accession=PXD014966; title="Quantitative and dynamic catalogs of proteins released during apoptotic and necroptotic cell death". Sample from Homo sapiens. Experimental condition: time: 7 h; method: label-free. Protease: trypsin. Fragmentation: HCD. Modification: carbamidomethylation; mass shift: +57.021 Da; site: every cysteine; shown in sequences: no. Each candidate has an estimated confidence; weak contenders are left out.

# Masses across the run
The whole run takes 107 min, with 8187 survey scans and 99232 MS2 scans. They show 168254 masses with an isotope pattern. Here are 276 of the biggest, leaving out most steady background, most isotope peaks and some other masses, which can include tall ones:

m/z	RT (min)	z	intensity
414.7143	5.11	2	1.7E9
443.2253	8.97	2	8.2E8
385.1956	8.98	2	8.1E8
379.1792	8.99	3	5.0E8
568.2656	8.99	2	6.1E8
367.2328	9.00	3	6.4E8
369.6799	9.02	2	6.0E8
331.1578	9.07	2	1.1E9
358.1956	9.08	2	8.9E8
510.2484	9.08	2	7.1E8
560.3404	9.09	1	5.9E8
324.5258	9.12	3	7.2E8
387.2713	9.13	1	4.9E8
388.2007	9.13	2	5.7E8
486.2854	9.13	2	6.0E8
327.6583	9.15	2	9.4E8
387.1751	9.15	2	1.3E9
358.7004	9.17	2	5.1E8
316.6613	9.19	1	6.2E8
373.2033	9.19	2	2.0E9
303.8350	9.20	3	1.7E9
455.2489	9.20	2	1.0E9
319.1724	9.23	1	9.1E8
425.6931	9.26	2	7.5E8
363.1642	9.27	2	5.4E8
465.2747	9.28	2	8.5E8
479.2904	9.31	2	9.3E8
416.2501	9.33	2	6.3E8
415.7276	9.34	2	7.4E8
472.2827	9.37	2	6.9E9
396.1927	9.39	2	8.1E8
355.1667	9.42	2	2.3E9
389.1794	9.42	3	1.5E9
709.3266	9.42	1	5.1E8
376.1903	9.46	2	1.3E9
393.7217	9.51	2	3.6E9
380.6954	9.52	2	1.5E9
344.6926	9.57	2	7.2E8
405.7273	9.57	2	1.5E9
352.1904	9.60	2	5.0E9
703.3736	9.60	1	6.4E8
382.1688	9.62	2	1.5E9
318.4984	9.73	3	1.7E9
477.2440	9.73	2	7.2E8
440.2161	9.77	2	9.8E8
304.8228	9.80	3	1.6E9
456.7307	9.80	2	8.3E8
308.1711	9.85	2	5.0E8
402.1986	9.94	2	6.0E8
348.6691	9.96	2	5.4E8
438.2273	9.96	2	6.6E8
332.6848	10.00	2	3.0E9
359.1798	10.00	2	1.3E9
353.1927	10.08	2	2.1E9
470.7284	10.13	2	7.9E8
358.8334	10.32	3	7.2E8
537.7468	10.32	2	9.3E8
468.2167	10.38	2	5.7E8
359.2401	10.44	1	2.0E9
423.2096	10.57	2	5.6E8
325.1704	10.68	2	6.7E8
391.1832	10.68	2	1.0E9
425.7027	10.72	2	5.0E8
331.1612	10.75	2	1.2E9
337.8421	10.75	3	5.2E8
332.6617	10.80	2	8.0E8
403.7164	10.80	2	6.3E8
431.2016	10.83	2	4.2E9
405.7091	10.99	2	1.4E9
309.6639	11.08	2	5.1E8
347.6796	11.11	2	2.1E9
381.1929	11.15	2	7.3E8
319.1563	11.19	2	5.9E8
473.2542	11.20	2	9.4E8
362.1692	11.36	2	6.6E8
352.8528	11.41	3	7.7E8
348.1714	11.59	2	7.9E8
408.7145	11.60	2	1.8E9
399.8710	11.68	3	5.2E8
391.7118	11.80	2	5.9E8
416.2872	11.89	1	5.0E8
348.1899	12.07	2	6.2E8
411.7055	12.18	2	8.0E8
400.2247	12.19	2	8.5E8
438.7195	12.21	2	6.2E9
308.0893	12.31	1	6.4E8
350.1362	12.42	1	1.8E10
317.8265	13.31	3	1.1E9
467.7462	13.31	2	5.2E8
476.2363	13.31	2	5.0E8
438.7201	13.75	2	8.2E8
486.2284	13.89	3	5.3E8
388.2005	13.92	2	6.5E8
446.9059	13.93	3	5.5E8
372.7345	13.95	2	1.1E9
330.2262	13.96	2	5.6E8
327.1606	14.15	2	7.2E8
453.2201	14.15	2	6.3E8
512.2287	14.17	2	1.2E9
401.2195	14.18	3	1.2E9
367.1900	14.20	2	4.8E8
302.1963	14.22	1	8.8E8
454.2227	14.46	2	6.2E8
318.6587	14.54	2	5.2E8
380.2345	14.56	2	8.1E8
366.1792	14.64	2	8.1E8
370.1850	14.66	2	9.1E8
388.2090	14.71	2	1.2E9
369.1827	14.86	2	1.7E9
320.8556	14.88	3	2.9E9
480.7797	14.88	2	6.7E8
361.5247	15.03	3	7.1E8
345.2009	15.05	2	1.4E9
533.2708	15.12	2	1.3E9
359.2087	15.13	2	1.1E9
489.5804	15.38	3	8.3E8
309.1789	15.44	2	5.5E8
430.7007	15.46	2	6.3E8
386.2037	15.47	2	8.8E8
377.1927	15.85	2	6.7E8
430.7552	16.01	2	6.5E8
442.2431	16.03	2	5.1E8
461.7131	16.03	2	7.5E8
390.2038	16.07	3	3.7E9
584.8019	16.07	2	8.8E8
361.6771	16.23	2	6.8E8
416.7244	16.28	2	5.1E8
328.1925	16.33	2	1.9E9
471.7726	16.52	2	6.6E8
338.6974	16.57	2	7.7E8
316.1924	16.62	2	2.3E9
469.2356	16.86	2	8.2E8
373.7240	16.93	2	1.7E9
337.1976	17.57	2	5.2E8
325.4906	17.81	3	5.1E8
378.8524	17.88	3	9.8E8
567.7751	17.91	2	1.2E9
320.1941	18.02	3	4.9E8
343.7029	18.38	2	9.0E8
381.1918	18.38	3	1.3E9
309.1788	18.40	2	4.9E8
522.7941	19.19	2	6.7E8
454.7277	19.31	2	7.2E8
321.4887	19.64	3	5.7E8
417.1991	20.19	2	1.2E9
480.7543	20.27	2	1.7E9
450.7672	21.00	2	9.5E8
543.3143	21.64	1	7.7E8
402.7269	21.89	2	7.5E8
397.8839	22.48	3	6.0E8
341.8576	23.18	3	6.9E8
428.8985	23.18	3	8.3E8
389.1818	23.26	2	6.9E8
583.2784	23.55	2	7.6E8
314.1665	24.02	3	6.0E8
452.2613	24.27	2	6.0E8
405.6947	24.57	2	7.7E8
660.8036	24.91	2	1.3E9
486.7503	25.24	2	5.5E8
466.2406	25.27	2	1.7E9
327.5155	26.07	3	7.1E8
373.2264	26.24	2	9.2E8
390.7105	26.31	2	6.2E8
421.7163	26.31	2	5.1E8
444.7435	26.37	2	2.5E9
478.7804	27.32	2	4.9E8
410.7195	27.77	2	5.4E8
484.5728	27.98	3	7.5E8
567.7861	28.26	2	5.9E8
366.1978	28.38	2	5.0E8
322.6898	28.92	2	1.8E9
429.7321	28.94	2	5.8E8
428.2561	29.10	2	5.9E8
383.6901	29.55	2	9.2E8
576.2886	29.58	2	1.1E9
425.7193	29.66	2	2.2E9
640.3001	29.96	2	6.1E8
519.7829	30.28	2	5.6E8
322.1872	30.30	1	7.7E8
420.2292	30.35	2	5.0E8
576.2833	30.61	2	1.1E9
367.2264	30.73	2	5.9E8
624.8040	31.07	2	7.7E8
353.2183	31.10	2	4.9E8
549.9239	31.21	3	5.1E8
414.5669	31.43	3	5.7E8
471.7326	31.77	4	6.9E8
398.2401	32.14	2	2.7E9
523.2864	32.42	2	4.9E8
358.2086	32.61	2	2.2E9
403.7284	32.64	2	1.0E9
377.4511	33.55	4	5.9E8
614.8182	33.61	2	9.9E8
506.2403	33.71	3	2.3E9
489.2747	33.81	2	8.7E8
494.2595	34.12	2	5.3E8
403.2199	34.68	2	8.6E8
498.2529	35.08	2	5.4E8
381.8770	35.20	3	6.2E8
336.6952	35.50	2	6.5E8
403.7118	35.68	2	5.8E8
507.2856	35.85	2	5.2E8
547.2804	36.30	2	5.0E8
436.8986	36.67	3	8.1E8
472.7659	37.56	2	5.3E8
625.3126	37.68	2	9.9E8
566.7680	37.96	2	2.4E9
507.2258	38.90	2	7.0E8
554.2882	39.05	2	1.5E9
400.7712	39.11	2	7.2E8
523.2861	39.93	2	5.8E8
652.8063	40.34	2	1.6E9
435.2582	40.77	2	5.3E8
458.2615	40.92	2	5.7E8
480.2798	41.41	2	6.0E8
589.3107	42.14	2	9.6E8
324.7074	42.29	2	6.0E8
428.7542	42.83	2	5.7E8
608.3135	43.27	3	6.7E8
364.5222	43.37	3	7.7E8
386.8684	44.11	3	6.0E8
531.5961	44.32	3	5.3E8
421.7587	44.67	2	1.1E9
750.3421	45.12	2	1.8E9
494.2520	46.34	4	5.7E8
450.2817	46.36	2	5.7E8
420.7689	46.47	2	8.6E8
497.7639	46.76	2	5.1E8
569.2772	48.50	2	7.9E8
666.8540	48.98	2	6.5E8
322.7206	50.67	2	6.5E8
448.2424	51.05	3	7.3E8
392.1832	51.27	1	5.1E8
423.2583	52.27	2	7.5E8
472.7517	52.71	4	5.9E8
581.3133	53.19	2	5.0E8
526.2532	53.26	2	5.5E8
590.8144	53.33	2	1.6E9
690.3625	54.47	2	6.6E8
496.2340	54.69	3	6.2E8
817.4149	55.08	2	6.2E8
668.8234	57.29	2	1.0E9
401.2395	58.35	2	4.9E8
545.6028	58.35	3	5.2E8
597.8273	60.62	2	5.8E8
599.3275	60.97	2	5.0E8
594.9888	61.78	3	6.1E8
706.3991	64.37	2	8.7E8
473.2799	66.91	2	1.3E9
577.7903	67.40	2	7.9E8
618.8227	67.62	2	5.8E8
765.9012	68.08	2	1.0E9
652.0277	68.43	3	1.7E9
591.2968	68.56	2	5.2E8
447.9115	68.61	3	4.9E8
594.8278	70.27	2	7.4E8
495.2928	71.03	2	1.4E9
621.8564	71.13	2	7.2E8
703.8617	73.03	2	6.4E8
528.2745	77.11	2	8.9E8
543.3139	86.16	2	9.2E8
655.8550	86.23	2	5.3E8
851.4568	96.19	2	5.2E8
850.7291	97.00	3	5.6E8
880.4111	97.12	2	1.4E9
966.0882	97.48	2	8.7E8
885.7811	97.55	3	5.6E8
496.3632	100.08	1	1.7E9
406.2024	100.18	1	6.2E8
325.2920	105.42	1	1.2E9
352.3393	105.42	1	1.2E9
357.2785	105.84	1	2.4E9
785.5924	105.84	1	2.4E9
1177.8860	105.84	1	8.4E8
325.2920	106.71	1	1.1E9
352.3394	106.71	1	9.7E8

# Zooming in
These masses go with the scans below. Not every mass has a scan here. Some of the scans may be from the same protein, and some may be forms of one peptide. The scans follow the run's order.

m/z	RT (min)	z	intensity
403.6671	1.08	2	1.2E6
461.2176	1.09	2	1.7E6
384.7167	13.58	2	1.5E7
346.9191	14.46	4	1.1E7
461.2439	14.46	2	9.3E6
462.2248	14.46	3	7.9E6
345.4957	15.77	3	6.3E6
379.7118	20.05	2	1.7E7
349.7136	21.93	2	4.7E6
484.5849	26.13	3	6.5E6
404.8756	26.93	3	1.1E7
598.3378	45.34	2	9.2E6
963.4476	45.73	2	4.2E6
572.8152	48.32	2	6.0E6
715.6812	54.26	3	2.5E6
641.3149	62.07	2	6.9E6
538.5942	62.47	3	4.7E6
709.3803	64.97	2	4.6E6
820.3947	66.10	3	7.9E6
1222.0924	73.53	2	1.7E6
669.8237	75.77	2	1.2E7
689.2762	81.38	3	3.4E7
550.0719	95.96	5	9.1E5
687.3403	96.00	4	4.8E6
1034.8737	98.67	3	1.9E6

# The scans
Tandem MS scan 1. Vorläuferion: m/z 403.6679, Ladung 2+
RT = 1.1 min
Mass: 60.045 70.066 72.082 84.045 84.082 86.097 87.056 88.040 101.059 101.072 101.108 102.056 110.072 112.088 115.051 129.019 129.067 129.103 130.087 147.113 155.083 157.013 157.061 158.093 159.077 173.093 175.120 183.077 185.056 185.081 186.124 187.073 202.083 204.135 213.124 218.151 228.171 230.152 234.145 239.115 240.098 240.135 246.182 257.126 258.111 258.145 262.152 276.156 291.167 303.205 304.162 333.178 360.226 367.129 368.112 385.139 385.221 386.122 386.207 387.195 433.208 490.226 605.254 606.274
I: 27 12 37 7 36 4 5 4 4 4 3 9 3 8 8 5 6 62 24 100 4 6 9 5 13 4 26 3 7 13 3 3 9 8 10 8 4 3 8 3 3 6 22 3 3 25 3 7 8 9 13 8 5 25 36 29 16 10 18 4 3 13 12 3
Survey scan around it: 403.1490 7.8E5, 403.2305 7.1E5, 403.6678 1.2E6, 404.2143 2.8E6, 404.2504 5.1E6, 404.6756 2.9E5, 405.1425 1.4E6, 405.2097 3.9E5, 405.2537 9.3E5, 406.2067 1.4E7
Explained peaks:
60.045  a(1)
84.045  E-H2O immonium
87.056  N immonium
88.040  D immonium
102.056  E immonium
112.088  R-NH3 immonium
158.093  y(1)-NH3
175.120  y(1)
185.056  b(2)-NH3
202.083  b(2)
304.162  y(2)
433.208  y(3)
490.226  y(4)
605.254  y(5)
Putative peptide: SNDGEER, probability 90%
Protein: Sister chromatid cohesion protein PDS5 homolog A (PDS5A, Q29RF7)

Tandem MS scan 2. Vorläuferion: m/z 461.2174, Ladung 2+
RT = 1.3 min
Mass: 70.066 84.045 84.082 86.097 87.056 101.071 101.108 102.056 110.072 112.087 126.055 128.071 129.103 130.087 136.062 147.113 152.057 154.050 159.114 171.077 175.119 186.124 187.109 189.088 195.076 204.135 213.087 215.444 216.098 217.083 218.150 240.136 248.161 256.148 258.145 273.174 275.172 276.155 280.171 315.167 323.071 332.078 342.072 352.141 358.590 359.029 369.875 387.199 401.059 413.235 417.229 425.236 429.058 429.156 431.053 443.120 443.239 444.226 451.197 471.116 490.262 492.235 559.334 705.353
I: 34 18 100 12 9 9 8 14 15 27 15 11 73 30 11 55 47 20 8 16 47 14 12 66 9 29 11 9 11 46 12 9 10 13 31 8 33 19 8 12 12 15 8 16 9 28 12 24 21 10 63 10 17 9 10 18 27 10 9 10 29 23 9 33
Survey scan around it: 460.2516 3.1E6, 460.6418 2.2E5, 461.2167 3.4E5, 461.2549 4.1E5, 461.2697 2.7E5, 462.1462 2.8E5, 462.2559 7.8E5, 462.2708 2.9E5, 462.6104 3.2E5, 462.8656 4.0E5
Explained peaks:
84.045  E-H2O immonium
84.082  K-NH3 immonium
87.056  N immonium
101.071  Q immonium
101.108  K immonium
102.056  E immonium
129.103  y(1)-H2O
130.087  y(1)-NH3
147.113  y(1)
189.088  a(2)
217.083  b(2)
248.161  y(2)
490.262  y(5)
705.353  y(7)
Putative peptide: SESQGNATK, probability 98%
Protein: Sister chromatid cohesion protein PDS5 homolog A (PDS5A, Q29RF7)

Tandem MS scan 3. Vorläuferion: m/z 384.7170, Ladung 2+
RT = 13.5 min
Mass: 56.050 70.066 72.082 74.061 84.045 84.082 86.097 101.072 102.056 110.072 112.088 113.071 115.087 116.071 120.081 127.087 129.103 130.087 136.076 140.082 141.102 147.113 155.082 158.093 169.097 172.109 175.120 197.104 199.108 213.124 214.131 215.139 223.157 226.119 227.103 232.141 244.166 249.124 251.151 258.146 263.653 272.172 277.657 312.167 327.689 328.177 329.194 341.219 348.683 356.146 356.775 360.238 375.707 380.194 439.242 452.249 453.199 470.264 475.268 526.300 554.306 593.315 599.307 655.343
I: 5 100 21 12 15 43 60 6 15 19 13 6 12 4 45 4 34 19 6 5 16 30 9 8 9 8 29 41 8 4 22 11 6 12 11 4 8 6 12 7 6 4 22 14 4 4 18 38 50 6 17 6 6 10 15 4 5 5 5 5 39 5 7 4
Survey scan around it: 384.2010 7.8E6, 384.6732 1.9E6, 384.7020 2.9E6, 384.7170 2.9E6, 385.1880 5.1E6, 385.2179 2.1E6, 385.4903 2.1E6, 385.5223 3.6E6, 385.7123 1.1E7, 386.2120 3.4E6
Explained peaks:
70.066  P immonium
84.082  K-NH3 immonium
129.103  y(1)-H2O
130.087  y(1)-NH3
147.113  y(1)
244.166  y(2)
341.219  y(3)
375.707  parent-H2O^2
Putative peptide: KPDSPPK, probability 75% or something else, probability 25%
Protein: Remodeling and spacing factor 1 (RSF1, Q96T23), if the peptide is right

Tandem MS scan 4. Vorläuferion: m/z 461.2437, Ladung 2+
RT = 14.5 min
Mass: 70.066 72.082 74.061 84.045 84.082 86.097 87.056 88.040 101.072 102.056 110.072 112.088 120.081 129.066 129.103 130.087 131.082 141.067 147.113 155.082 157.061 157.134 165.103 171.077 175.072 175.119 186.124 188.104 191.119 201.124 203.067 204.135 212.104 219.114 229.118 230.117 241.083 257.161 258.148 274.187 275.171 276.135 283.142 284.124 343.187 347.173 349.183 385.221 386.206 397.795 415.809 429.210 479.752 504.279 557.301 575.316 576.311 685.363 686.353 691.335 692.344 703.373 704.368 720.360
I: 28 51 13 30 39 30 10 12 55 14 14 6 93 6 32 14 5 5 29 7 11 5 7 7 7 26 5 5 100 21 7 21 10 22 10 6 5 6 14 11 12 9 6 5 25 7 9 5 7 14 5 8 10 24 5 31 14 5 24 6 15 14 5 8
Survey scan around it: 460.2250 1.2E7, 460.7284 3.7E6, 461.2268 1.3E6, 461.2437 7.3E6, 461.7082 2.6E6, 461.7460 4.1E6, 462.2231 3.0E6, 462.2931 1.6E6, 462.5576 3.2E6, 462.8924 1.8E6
Explained peaks:
74.061  T immonium
84.045  Q-NH3 immonium
84.082  K-NH3 immonium
101.072  Q immonium
120.081  F immonium
129.103  y(1)-H2O
130.087  y(1)-NH3
147.113  y(1)
191.119  a(2)
219.114  b(2)
257.161  y(2)-H2O
258.148  y(2)-NH3
275.171  y(2)
343.187  y(6)-H2O^2
347.173  b(3)
385.221  y(3)-H2O
386.206  y(3)-NH3
429.210  int QATQ
504.279  y(4)
557.301  y(5)-H2O
575.316  y(5)
685.363  y(6)-H2O
686.353  y(6)-NH3
703.373  y(6)
Putative peptide: AFQATQQK, probability 99%
Protein: Histone-lysine N-methyltransferase SETD7 (SETD7, Q8WTS6)

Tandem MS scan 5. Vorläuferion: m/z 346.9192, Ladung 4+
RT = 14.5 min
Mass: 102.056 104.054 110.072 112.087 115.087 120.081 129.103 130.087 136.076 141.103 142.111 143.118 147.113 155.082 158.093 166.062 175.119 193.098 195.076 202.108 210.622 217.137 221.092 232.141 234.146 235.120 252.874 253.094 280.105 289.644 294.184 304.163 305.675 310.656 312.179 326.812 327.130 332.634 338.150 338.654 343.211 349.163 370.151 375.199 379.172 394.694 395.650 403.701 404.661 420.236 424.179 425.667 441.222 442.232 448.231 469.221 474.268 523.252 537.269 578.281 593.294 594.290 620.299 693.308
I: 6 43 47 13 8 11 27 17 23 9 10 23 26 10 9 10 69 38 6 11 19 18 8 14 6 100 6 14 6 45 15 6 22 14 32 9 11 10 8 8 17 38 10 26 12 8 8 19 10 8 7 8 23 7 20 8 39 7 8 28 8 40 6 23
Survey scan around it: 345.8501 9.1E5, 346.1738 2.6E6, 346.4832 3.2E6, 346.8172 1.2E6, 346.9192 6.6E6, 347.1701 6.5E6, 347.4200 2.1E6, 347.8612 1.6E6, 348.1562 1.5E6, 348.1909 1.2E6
Explained peaks:
102.056  E immonium
104.054  M immonium
110.072  H immonium
112.087  R-NH3 immonium
158.093  y(1)-NH3
175.119  y(1)
235.120  b(2)
253.094  int DH
289.644  y(4)^2
312.179  y(2)
338.150  y(5)-H2O^2
349.163  b(3)
394.694  y(6)-H2O^2
403.701  y(6)^2
420.236  a(4)
441.222  y(3)
448.231  b(4)
469.221  y(7)^2
578.281  y(4)
693.308  y(5)
Putative peptide: PHNVMIDHEHR, probability 99%
Protein: Casein kinase II subunit alpha (CSNK2A1, P68400) (or a close relative)

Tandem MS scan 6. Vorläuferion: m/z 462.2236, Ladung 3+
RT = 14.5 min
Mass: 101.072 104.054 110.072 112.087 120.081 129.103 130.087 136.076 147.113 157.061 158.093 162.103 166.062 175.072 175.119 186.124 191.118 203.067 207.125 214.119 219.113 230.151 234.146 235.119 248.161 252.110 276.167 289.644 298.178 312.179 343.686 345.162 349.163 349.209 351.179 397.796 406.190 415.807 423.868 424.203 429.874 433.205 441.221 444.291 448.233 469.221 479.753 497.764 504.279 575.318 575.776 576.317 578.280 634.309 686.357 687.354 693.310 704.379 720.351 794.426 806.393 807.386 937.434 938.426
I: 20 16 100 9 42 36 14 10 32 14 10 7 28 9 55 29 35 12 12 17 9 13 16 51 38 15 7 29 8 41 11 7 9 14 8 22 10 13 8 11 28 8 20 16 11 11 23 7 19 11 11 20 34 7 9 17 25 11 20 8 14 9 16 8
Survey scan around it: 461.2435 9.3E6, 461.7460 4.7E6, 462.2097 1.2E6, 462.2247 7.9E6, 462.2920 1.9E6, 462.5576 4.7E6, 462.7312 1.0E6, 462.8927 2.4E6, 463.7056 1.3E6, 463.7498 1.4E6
Same neutral mass as scan 5, in a different charge state and at about the same time. The peaks in common include scan 5's b(4), y(1), y(2), y(3), y(4), y(4)^2, y(5) and y(7)^2.
Explained peaks:
104.054  M immonium
110.072  H immonium
112.087  R-NH3 immonium
158.093  y(1)-NH3
175.119  y(1)
207.125  a(2)
235.119  b(2)
289.644  y(4)^2
312.179  y(2)
345.162  int NVM
349.163  b(3)
351.179  int HNV
429.874  y(10)^3
441.221  y(3)
448.233  b(4)
469.221  y(7)^2
575.776  y(9)^2
578.280  y(4)
693.310  y(5)
806.393  y(6)
807.386  b(7)
937.434  y(7)
Putative peptide: PHNVMIDHEHR, probability 99%
Protein: Casein kinase II subunit alpha (CSNK2A1, P68400) (or a close relative)

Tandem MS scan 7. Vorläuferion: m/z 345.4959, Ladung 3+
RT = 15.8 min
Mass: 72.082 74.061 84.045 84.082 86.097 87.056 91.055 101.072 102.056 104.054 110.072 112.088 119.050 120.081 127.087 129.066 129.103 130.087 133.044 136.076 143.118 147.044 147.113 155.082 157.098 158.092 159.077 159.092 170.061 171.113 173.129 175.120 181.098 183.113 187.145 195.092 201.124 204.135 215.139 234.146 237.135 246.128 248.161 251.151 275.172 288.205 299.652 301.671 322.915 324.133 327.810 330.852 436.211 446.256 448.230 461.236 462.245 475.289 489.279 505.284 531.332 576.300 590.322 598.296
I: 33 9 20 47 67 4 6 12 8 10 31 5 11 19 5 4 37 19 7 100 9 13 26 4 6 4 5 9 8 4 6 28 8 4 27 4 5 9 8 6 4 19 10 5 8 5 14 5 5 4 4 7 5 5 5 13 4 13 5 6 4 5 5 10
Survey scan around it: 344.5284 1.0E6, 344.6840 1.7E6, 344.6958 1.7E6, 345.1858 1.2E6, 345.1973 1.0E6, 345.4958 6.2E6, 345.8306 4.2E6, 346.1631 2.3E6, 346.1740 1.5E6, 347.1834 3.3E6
Explained peaks:
74.061  y(1)^2
84.045  E-H2O immonium
84.082  K-NH3 immonium
86.097  L/I immonium
102.056  E immonium
110.072  H immonium
129.103  y(1)-H2O
130.087  y(1)-NH3
133.044  C(cam) immonium
136.076  Y immonium
147.113  y(1)
204.135  y(2)
275.172  y(3)
299.652  y(6)^2
324.133  int HGE
436.211  y(8)^2
461.236  y(5)
598.296  y(6)
Putative peptide: YCLHGEAGK, probability 99%
Protein: Sister chromatid cohesion protein PDS5 homolog A (PDS5A, Q29RF7)

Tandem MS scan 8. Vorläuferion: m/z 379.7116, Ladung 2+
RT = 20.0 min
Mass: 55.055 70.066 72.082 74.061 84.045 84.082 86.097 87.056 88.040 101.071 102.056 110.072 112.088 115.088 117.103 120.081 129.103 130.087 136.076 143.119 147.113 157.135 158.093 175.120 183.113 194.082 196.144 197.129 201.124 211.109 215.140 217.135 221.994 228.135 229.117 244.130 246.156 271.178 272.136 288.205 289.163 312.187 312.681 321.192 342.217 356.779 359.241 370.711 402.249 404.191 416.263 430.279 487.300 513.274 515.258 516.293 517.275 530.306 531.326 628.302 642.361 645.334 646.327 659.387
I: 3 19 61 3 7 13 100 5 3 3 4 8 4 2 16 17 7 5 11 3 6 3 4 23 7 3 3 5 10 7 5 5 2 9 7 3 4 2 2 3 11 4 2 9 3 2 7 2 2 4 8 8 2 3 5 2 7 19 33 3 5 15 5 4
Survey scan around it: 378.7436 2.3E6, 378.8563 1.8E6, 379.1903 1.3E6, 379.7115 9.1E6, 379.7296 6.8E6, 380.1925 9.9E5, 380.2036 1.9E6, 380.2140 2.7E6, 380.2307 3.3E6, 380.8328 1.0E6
Explained peaks:
86.097  L/I immonium
87.056  N immonium
88.040  D immonium
112.088  R-NH3 immonium
158.093  y(1)-NH3
175.120  y(1)
201.124  a(2)
211.109  b(2)-H2O
229.117  b(2)
272.136  y(2)-NH3
289.163  y(2)
370.711  parent-H2O^2
402.249  y(3)
530.306  y(5)
628.302  y(6)-NH3
645.334  y(6)
Putative peptide: LDGALNR, probability 65% or LDNGLAR, probability 5% or something else, probability 30%

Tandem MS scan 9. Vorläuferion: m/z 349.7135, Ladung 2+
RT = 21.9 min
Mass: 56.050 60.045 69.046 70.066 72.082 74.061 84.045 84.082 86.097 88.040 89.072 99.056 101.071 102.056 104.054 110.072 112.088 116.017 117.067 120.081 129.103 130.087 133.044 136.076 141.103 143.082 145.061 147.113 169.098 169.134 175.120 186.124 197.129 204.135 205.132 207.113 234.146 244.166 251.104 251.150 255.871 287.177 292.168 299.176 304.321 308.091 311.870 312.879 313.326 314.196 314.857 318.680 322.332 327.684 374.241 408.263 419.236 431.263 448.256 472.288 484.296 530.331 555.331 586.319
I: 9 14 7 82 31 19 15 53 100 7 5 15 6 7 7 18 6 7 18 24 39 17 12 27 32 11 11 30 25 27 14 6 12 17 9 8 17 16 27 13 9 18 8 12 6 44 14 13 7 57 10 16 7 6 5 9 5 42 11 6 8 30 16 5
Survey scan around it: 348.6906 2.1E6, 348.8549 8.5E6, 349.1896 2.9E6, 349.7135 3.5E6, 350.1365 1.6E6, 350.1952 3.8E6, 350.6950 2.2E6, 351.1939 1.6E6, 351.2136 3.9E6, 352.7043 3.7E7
Explained peaks:
70.066  P immonium
72.082  V immonium
84.082  K-NH3 immonium
86.097  L/I immonium
129.103  y(1)-H2O
130.087  y(1)-NH3
141.103  a(2)
147.113  y(1)
169.098  b(2)
186.124  y(2)-H2O
204.135  y(2)
314.196  y(7)^2
374.241  y(4)
431.263  y(5)
530.331  y(6)
Putative peptide: APVGGLGK, probability 99%
Protein: Ubiquitin-protein ligase E3A (UBE3A, Q05086)

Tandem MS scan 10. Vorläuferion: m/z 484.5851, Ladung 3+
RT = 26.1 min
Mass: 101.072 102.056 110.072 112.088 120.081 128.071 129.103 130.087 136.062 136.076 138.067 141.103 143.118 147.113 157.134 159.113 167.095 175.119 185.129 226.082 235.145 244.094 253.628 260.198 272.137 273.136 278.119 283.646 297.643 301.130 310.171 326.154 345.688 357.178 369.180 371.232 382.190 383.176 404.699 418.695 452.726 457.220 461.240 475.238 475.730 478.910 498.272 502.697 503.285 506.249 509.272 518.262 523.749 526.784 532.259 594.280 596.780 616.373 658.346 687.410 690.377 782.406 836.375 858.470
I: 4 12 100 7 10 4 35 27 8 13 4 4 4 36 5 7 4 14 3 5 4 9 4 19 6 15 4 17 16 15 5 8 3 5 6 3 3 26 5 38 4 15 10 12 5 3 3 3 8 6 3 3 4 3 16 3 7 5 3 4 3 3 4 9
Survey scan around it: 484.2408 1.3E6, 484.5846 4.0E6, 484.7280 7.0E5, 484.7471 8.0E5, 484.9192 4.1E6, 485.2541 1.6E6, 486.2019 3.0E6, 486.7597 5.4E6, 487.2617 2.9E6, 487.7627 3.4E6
Explained peaks:
102.056  E immonium
110.072  H immonium
129.103  y(1)-H2O
130.087  y(1)-NH3
136.076  Y immonium
147.113  y(1)
157.134  int AI-CO
185.129  int AI
226.082  int NE-H2O
244.094  int NE
260.198  y(2)
273.136  a(2)
297.643  b(5)^2
301.130  b(2)
326.154  b(6)^2
357.178  int INE
371.232  y(3)-H2O
382.190  b(3)-H2O
383.176  b(7)^2
418.695  b(8)^2
457.220  b(4)
475.238  b(9)^2
478.910  parent-NH3^3
498.272  y(9)^2
503.285  y(4)
518.262  y(10)-NH3^2
523.749  b(10)-NH3^2
526.784  y(10)^2
532.259  b(10)^2
594.280  b(5)
596.780  b(11)^2
616.373  y(5)
687.410  y(6)
836.375  b(8)
858.470  y(8)
Putative peptide: HYVGHGNAINELK, probability 99%
Protein: Polycomb protein EED (EED, O75530)

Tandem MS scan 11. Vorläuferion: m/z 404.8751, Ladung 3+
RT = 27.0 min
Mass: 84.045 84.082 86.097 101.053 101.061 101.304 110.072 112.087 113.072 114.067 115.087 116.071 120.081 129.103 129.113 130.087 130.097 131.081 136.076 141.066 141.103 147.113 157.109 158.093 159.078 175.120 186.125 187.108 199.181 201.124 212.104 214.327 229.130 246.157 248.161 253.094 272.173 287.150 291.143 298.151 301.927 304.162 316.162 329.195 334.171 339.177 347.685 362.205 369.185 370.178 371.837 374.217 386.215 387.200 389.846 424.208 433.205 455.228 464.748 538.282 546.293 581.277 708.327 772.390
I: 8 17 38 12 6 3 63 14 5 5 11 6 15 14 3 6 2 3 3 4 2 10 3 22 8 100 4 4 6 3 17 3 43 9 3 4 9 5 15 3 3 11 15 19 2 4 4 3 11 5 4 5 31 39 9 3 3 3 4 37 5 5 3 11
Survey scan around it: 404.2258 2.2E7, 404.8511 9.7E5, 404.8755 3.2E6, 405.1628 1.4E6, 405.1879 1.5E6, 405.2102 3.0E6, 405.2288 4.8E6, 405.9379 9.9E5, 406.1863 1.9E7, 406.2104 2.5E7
Explained peaks:
84.045  E-H2O immonium
86.097  L/I immonium
110.072  H immonium
112.087  R-NH3 immonium
120.081  F immonium
129.113  R immonium
157.109  y(1)-H2O
158.093  y(1)-NH3
175.120  y(1)
304.162  y(2)
334.171  b(5)^2
424.208  b(3)-NH3
433.205  y(3)
455.228  b(7)^2
464.748  y(7)^2
538.282  b(4)
546.293  y(4)
772.390  y(6)
Putative peptide: HFRPELEER, probability 99%
Protein: NADH dehydrogenase [ubiquinone] flavoprotein 1, mitochondrial (NDUFV1, P49821)

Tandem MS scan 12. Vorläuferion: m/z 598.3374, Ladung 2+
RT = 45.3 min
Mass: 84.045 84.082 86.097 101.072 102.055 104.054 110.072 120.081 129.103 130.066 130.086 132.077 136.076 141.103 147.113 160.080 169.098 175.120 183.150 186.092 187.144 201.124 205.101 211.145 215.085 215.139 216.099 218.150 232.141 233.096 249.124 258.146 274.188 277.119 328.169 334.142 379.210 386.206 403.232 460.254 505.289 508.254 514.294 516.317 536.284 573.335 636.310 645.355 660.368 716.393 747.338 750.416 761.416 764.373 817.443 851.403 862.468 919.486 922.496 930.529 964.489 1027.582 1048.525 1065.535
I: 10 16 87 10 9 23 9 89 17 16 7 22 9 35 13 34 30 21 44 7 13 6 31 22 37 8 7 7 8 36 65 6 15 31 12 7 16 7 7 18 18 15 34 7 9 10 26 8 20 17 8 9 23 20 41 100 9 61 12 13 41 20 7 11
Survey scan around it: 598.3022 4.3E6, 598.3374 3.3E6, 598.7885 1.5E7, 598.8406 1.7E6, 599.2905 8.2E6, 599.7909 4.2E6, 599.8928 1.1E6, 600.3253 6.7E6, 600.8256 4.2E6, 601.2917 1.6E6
Explained peaks:
84.045  E-H2O immonium
84.082  K-NH3 immonium
86.097  L/I immonium
101.072  Q immonium
102.055  E immonium
129.103  y(1)-H2O
130.086  y(1)-NH3
141.103  a(2)
147.113  y(1)
169.098  b(2)
258.146  y(2)-NH3
386.206  y(3)-NH3
403.232  y(3)
505.289  y(9)-H2O^2
514.294  y(9)^2
516.317  y(4)
645.355  y(5)
716.393  y(6)
817.443  y(7)
930.529  y(8)
1027.582  y(9)
Putative peptide: PAPLTAEIQQK, probability 99%
Protein: Dipeptidyl peptidase 1 (CTSC, P53634)

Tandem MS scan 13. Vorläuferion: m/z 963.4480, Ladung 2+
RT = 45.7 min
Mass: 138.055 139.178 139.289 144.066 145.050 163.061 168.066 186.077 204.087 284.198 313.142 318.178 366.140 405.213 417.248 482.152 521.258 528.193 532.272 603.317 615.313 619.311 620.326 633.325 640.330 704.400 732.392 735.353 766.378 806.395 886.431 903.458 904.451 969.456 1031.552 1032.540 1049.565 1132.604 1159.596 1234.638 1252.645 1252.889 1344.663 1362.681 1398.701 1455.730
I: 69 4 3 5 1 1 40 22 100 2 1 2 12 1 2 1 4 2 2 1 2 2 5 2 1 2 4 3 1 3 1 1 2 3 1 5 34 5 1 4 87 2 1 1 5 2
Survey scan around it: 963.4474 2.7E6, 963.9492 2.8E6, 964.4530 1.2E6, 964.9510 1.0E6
Explained peaks:
138.055  HexNAc fragment oxonium
144.066  HexNAc fragment oxonium
168.066  HexNAc-2H2O oxonium
186.077  HexNAc-H2O oxonium
204.087  HexNAc oxonium
284.198  b(3)
318.178  y(3)
366.140  HexHexNAc oxonium
405.213  int GIYA
417.248  y(4)
528.193  Hex2HexNAc oxonium
532.272  y(5)
603.317  y(6)
615.313  b(6)-H2O
633.325  b(6)
704.400  a(7)
732.392  b(7)
766.378  y(7)
886.431  b(9)-NH3
903.458  b(9)
1049.565  Y0
1252.645  Y1
1398.701  Y1+Fuc
1455.730  Y2
Putative peptide: LGIYADVGN[Glycan:HexNAc2Hex2Fuc1]K, probability 90%
Protein: Alpha-galactosidase A (GLA, P06280)

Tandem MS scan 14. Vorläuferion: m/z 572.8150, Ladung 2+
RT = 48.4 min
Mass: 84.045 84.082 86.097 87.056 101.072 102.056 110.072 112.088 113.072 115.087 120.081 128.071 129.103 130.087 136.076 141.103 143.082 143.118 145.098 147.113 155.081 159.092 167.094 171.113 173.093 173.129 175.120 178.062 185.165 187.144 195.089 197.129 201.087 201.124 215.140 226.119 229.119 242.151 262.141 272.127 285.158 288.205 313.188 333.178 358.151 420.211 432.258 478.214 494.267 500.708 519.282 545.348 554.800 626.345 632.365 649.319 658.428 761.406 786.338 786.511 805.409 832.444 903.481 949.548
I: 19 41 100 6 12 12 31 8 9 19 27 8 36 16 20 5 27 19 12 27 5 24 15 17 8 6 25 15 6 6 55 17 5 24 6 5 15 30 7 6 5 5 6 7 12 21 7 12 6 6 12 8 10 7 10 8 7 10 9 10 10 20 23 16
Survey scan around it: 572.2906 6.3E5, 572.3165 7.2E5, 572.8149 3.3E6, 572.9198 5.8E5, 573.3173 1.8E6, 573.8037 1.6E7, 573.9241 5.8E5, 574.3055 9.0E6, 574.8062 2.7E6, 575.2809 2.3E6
Explained peaks:
84.045  E-H2O immonium
84.082  K-NH3 immonium
86.097  L/I immonium
102.056  E immonium
115.087  a(2)
129.103  y(1)-H2O
130.087  y(1)-NH3
143.082  b(2)
147.113  y(1)
242.151  b(3)
262.141  y(2)
272.127  int AAE
313.188  b(4)
333.178  y(3)
420.211  y(4)
519.282  y(5)
632.365  y(6)
761.406  y(7)
832.444  y(8)
903.481  y(9)
Putative peptide: AAVAAELVSADK, probability 99%
Protein: Nuclear autoantigenic sperm protein (NASP, P49321)

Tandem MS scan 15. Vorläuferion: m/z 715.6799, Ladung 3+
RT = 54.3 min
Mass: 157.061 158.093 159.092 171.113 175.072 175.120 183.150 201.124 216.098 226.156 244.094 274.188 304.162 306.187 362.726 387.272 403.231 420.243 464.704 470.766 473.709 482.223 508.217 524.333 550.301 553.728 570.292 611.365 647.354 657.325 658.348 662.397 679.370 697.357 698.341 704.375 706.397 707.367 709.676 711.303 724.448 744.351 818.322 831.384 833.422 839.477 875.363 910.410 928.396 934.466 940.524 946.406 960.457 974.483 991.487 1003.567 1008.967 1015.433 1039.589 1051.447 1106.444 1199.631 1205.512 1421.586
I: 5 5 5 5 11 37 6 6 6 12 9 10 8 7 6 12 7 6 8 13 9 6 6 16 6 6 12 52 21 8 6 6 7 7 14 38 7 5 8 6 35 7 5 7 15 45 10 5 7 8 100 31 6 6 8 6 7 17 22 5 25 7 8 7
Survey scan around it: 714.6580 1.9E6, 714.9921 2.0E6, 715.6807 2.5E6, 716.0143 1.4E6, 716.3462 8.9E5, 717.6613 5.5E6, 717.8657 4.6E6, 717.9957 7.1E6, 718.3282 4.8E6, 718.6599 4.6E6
Explained peaks:
157.061  int SS-H2O
158.093  y(1)-NH3
175.072  int SS
175.120  y(1)
201.124  int VT
216.098  int GAS
226.156  b(2)
244.094  int DGA
274.188  y(2)
306.187  y(5)^2
362.726  y(6)^2
387.272  y(3)
420.243  y(7)^2
464.704  b(10)-H2O^2
470.766  y(8)^2
473.709  b(10)^2
482.223  b(5)-NH3
524.333  y(4)
553.728  b(11)^2
570.292  b(6)
611.365  y(5)
657.325  b(7)
709.676  parent-H2O^3
711.303  b(14)^2
724.448  y(6)
744.351  b(8)
831.384  b(9)
839.477  y(7)
928.396  b(10)-H2O
940.524  y(8)
946.406  b(10)
960.457  y(18)^2
1008.967  y(19)^2
1039.589  y(9)
1106.444  b(11)
1199.631  y(10)
1205.512  b(12)
1421.586  b(14)
Putative peptide: KPTDGASSSN[Deamidated]CVTDISHLVR, probability 99%
Protein: Nuclear autoantigenic sperm protein (NASP, P49321)

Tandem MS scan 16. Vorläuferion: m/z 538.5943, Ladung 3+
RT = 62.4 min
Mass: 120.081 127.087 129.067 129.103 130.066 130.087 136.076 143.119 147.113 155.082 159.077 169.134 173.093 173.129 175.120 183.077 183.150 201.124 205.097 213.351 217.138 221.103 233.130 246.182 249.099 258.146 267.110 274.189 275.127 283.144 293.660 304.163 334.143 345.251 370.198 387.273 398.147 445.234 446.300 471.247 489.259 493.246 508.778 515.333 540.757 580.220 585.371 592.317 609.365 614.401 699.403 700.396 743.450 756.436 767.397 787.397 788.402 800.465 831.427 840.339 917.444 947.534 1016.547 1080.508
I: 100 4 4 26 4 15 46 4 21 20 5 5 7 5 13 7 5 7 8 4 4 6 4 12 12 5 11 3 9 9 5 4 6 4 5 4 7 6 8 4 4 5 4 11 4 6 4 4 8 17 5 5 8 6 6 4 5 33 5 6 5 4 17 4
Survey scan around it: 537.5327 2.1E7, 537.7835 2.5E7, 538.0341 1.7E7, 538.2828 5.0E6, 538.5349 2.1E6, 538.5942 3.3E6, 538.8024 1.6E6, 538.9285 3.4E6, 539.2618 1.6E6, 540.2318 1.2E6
Explained peaks:
120.081  F immonium
129.103  y(1)-H2O
130.087  y(1)-NH3
136.076  Y immonium
147.113  y(1)
173.093  a(2)
173.129  y(3)^2
183.077  b(2)-H2O
201.124  int TV
246.182  y(2)
249.099  int EH-H2O
267.110  int EH
345.251  y(3)
446.300  y(4)
508.778  y(8)^2
580.220  b(5)-H2O
609.365  y(5)
756.436  y(6)
840.339  b(7)-H2O
1016.547  y(8)
Putative peptide: EAMEHPYFYTVVK, probability 99%
Protein: Casein kinase II subunit alpha (CSNK2A1, P68400) (or a close relative)
Looks chimeric with: GAFGEVQLVR/2 at m/z 538.30, with b(2) 129.067, y(1) 175.120, y(2) 274.189, y(3) 387.273, y(4) 515.333, y(5) 614.401, y(7) 800.465, y(8) 947.534

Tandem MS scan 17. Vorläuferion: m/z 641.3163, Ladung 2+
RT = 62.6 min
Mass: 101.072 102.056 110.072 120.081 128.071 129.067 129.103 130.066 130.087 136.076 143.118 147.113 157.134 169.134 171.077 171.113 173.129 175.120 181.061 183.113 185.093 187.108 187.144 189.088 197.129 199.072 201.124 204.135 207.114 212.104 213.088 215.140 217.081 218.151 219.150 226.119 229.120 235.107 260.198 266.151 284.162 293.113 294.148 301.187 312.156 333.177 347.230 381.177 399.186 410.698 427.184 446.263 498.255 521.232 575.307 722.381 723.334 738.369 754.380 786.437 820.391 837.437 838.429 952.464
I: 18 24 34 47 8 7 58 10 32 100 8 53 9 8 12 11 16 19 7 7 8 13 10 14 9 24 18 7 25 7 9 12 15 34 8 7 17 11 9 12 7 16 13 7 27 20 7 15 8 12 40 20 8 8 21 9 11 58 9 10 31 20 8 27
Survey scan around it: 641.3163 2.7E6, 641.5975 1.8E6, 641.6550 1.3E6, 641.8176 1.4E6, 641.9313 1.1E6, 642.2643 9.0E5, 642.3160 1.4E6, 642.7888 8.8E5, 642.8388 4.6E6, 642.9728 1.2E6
Explained peaks:
102.056  a(1)
129.103  y(1)-H2O
130.087  y(1)-NH3
136.076  Y immonium
147.113  y(1)
189.088  a(2)
199.072  b(2)-H2O
201.124  y(2)-NH3
217.081  b(2)
218.151  y(2)
229.120  int LD
293.113  int YE
312.156  b(3)-H2O
333.177  y(3)
427.184  b(4)-H2O
446.263  y(4)
575.307  y(5)
738.369  y(6)
837.437  y(7)
952.464  y(8)
Putative peptide: ESLDVYELDAK, probability 99%
Protein: Acid ceramidase (ASAH1, Q13510)

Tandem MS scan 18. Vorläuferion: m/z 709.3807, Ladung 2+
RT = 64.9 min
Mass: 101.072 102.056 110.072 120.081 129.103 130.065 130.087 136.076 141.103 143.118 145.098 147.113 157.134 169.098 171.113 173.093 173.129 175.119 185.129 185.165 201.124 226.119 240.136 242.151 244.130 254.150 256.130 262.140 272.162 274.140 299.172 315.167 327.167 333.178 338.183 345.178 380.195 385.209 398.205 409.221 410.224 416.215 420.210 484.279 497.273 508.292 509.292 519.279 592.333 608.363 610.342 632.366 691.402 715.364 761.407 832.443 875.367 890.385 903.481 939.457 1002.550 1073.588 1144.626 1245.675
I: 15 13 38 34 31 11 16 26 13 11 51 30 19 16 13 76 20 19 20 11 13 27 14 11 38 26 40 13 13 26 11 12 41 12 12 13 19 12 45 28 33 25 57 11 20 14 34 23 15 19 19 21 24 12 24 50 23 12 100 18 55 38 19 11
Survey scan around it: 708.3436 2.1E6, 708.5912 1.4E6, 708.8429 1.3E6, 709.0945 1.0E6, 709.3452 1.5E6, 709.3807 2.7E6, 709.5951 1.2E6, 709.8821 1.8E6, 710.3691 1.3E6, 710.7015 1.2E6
Relative to scan 14, this peptide measures about 273.13 Da heavier. Recurring here: scan 14's y(2), y(3), y(4), y(5), y(6), y(7), y(8) and y(9). Moved by the same mass: that scan's b(2) to 416.215 (b(5) here).
Explained peaks:
102.056  E immonium
129.103  y(1)-H2O
130.087  y(1)-NH3
143.118  int AV-CO
145.098  a(2)
147.113  y(1)
171.113  int AV
173.093  b(2)
242.151  int AAV
244.130  y(2)-H2O
256.130  b(3)-H2O
262.140  y(2)
274.140  b(3)
315.167  y(3)-H2O
327.167  b(4)-H2O
333.178  y(3)
345.178  b(4)
385.209  int AAEL
398.205  b(5)-H2O
416.215  b(5)
420.210  y(4)
497.273  b(6)-H2O
519.279  y(5)
632.366  y(6)
761.407  y(7)
832.443  y(8)
903.481  y(9)
1002.550  y(10)
1073.588  y(11)
1144.626  y(12)
1245.675  y(13)
Putative peptide: TATAAVAAELVSADK, probability 99%
Protein: Nuclear autoantigenic sperm protein (NASP, P49321)

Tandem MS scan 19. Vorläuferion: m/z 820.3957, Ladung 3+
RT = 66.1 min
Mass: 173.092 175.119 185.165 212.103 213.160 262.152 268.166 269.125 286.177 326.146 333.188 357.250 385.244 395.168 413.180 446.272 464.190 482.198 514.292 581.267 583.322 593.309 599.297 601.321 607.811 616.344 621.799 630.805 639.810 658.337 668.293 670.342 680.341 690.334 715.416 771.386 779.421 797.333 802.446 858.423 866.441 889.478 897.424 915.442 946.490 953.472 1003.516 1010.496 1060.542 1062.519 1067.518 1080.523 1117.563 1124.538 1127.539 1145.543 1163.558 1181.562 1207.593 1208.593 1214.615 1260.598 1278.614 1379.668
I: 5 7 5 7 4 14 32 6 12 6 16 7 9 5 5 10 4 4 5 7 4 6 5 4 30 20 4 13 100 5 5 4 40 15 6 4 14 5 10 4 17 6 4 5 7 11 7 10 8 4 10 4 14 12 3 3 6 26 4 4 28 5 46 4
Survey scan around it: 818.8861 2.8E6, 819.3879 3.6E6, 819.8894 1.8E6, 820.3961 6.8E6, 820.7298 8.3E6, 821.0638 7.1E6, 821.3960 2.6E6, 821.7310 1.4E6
Explained peaks:
173.092  b(2)
175.119  y(1)
185.165  int LV-CO
212.103  int PGG
213.160  int LV
262.152  y(2)
268.166  b(3)-H2O
269.125  int PGGG
286.177  b(3)
326.146  int PGGGG
333.188  y(3)
357.250  a(4)
385.244  b(4)
413.180  int PGGGGS
446.272  y(4)
514.292  b(5)
593.309  y(5)
601.321  b(6)
607.811  y(14)-CH4SO^2
616.344  y(6)-CH4SO
630.805  y(14)-H2O^2
639.810  y(14)^2
658.337  y(15)-CH4SO^2
670.342  b(7)-H2O
680.341  y(6)
690.334  y(15)^2
771.386  b(8)-H2O
802.446  y(8)-CH4SO
858.423  b(9)-H2O
866.441  y(8)
889.478  y(9)-CH4SO
915.442  b(10)-H2O
953.472  y(9)
1003.516  y(11)-CH4SO
1010.496  y(10)
1060.542  y(12)-CH4SO
1062.519  b(11)-H2O
1067.518  y(11)
1080.523  b(11)
1117.563  y(13)-CH4SO
1124.538  y(12)
1163.558  b(12)-H2O
1181.562  b(12)
1214.615  y(14)-CH4SO
1278.614  b(13)
1379.668  y(15)
Putative peptide: ATLVESSTSGFTPGGGGSSVSM[Oxidation]IASR, probability 99%
Protein: Nuclear autoantigenic sperm protein (NASP, P49321)

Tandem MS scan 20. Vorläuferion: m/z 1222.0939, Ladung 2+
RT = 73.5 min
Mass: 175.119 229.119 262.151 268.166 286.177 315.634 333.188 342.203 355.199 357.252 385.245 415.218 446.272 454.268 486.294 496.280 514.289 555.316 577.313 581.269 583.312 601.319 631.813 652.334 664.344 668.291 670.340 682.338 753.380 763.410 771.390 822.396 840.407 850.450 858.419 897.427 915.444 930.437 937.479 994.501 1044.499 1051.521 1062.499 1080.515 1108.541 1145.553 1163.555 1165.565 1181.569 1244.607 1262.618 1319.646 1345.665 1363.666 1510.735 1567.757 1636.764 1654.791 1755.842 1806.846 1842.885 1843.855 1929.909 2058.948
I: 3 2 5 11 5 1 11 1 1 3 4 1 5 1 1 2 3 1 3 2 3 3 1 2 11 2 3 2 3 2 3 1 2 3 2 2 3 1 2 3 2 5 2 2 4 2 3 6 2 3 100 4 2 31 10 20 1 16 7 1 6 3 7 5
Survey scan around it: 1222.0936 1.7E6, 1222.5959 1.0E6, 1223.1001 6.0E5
Against scan 19, the neutral mass is about 15.99 Da lighter. The peaks in common include that scan's b(5), b(6), b(11), b(12), y(1), y(2), y(3) and y(4). Moved by the same mass: that scan's y(5) to 577.313, y(6) to 664.344, y(8) to 850.450, y(9) to 937.479, y(10) to 994.501.
Explained peaks:
175.119  y(1)
229.119  int VE
262.151  y(2)
268.166  b(3)-H2O
286.177  b(3)
333.188  y(3)
342.203  int LVE
357.252  a(4)
385.245  b(4)
446.272  y(4)
486.294  a(5)
496.280  b(5)-H2O
514.289  b(5)
577.313  y(5)
583.312  b(6)-H2O
601.319  b(6)
631.813  y(14)^2
664.344  y(6)
670.340  b(7)-H2O
682.338  y(15)^2
763.410  y(7)
771.390  b(8)-H2O
850.450  y(8)
858.419  b(9)-H2O
915.444  b(10)-H2O
937.479  y(9)
994.501  y(10)
1051.521  y(11)
1080.515  b(11)
1108.541  y(12)
1163.555  b(12)-H2O
1165.565  y(13)
1181.569  b(12)
1244.607  y(14)-H2O
1262.618  y(14)
1345.665  y(15)-H2O
1363.666  y(15)
1510.735  y(16)
1567.757  y(17)
1636.764  y(18)-H2O
1654.791  y(18)
1755.842  y(19)
1929.909  y(21)
2058.948  y(22)
Putative peptide: ATLVESSTSGFTPGGGGSSVSMIASR, probability 99%
Protein: Nuclear autoantigenic sperm protein (NASP, P49321)

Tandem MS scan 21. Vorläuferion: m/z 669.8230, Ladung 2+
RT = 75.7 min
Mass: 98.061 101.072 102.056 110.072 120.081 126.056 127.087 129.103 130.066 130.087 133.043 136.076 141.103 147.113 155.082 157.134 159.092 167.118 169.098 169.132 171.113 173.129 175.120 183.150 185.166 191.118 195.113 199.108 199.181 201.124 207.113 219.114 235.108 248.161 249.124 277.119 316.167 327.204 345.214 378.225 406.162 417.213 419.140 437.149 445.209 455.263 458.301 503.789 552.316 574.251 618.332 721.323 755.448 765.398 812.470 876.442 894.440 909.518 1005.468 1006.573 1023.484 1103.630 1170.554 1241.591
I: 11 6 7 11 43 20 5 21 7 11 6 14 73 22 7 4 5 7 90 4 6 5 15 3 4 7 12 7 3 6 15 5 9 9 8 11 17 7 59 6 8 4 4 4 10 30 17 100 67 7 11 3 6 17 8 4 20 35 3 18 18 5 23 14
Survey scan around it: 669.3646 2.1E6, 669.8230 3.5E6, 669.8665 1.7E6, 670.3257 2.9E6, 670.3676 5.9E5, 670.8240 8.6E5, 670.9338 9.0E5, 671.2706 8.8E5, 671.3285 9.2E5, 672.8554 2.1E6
Explained peaks:
102.056  E immonium
120.081  F immonium
129.103  y(1)-H2O
130.087  y(1)-NH3
133.043  C(cam) immonium
141.103  a(2)
147.113  y(1)
169.098  b(2)
171.113  int PT-CO
191.118  int AF-CO
199.108  int PT
219.114  int AF
248.161  y(2)
249.124  int FE-CO
277.119  int FE
316.167  b(3)
327.204  y(3)-H2O
345.214  y(3)
406.162  int FEE
417.213  a(4)
419.140  int EFC-H2O
437.149  int EFC
445.209  b(4)
458.301  y(4)
574.251  b(5)
618.332  y(5)
721.323  b(6)
765.398  y(6)
894.440  y(7)
1005.468  y(8)-H2O
1023.484  y(8)
1170.554  y(9)
1241.591  y(10)
Putative peptide: PAFEEFCLPTK, probability 99%
Protein: Uridine-cytidine kinase 2 (UCK2, Q9BZX2) (or a close relative)

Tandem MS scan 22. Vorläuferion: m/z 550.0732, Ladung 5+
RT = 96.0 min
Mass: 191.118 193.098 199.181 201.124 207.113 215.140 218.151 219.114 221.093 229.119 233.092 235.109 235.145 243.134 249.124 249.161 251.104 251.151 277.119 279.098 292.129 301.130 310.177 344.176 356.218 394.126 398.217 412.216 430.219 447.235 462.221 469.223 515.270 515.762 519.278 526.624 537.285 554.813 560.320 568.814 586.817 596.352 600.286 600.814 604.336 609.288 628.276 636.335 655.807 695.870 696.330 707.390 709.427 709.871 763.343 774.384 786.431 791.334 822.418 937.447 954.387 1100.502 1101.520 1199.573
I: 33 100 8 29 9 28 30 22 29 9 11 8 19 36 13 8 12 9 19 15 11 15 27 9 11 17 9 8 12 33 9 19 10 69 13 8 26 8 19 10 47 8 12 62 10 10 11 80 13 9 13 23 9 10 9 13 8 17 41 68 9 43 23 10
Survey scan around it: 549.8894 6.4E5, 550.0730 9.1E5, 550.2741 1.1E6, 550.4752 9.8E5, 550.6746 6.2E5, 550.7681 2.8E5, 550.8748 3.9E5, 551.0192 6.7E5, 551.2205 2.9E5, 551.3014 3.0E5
Explained peaks:
191.118  int AF-CO
201.124  int EV-CO
215.140  a(2)
219.114  int AF
229.119  int EV
243.134  b(2)
249.124  int FE-CO
251.104  int YD-CO
251.151  int LH
277.119  int FE
279.098  int YD
301.130  int HY
310.177  y(2)
344.176  b(9)^3
356.218  b(3)
394.126  int YDD
398.217  int FLH
447.235  y(3)
469.223  y(7)^2
515.762  b(9)^2
560.320  y(4)
600.286  y(9)^2
600.814  b(11)^2
636.335  b(12)^2
655.807  y(10)-H2O^2
707.390  y(5)
709.871  b(13)^2
774.384  b(14)^2
786.431  b(7)
822.418  y(6)
937.447  y(7)
1100.502  y(8)
1199.573  y(9)
Putative peptide: LELVHHGPM[Oxidation]AVAFEVYDDFLHYK, probability 99%
Protein: Dipeptidyl peptidase 1 (CTSC, P53634)

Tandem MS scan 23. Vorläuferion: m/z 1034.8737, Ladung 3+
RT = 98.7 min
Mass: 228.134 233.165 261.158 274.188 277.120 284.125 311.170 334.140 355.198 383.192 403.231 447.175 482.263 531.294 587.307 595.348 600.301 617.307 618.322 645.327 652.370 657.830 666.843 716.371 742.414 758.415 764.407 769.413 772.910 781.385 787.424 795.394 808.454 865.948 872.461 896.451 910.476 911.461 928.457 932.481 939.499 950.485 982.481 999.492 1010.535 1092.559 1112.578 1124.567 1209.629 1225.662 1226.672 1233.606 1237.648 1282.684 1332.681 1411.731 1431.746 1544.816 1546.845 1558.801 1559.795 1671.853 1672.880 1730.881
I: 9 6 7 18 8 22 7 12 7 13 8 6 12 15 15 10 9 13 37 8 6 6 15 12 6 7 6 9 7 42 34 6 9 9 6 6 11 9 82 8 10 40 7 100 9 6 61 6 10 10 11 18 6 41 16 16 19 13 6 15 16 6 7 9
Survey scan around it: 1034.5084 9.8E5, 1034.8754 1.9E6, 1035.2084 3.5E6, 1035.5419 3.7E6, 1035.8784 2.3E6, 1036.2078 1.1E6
Explained peaks:
274.188  y(2)
277.120  int FE
284.125  int PAD
334.140  int FEG
383.192  int PADV
403.231  y(3)
482.263  int PADVV
531.294  y(4)
587.307  b(5)
595.348  int PADVVL
617.307  b(11)^2
618.322  y(5)
657.830  b(12)-H2O^2
666.843  b(12)^2
716.371  b(13)^2
764.407  b(14)-NH3^2
769.413  b(7)-H2O
772.910  b(14)^2
781.385  y(6)
787.424  b(7)
928.457  y(7)
932.481  b(8)-H2O
950.485  b(8)
999.492  y(8)
1112.578  y(9)
1225.662  y(10)
1226.672  y(10) iso1
1233.606  b(11)
1282.684  y(11)
1332.681  b(12)
1411.731  y(12)
1431.746  b(13)
1544.816  b(14)
1558.801  y(13)
1559.795  y(13) iso1
Putative peptide: KEETVTVYPADVVLFEGILAFYSQEVR, probability 99%
Protein: Uridine-cytidine kinase 2 (UCK2, Q9BZX2)

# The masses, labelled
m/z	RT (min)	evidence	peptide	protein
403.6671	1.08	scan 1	SNDGEER	PDS5A
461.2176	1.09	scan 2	SESQGNATK	PDS5A
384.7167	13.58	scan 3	KPDSPPK (uncertain)	RSF1, if the peptide is right
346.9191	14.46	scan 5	PHNVMIDHEHR	CSNK2A1 (or a close relative)
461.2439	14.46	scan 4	AFQATQQK	SETD7
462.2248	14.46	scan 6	PHNVMIDHEHR	CSNK2A1 (or a close relative)
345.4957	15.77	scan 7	YCLHGEAGK	PDS5A
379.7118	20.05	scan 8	LDGALNR (uncertain)	-
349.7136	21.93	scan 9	APVGGLGK	UBE3A
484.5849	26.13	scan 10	HYVGHGNAINELK	EED
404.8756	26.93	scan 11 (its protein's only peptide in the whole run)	HFRPELEER	NDUFV1 (rests on one peptide)
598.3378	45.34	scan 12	PAPLTAEIQQK	CTSC
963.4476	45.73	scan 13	LGIYADVGN[Glycan:HexNAc2Hex2Fuc1]K	GLA
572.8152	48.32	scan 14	AAVAAELVSADK	NASP
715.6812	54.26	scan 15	KPTDGASSSN[Deamidated]CVTDISHLVR	NASP
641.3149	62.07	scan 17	ESLDVYELDAK	ASAH1
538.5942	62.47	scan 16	EAMEHPYFYTVVK	CSNK2A1 (or a close relative)
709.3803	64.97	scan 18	TATAAVAAELVSADK	NASP
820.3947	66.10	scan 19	ATLVESSTSGFTPGGGGSSVSM[Oxidation]IASR	NASP
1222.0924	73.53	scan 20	ATLVESSTSGFTPGGGGSSVSMIASR	NASP
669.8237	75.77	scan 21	PAFEEFCLPTK	UCK2 (or a close relative)
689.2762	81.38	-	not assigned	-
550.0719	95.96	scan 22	LELVHHGPM[Oxidation]AVAFEVYDDFLHYK	CTSC
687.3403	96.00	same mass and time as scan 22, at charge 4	LELVHHGPM[Oxidation]AVAFEVYDDFLHYK	CTSC
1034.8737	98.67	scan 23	KEETVTVYPADVVLFEGILAFYSQEVR	UCK2

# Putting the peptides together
- Scans 1, 2 and 7: 3 peptides of Sister chromatid cohesion protein PDS5 homolog A (PDS5A, Q29RF7). These scans cover residues 293-299, 429-437 and 1276-1284 of its 1337 residues.
- Scans 5, 6 and 16: 2 peptides of Casein kinase II subunit alpha (CSNK2A1, P68400). These scans cover residues 159-169 and 317-329 of its 391 residues. Each could also come from a close relative.
- Scans 12 and 22: 2 peptides of Dipeptidyl peptidase 1 (CTSC, P53634). These scans cover residues 217-227 and 362-384 of its 463 residues.
- Scans 14, 15, 18, 19 and 20: 4 peptides of Nuclear autoantigenic sperm protein (NASP, P49321). These scans cover residues 6-20 and 672-717 of its 788 residues.
- Scans 21 and 23: 2 peptides of Uridine-cytidine kinase 2 (UCK2, Q9BZX2). These scans cover residues 120-146 and 191-201 of its 261 residues. 1 of the peptides could also come from a close relative.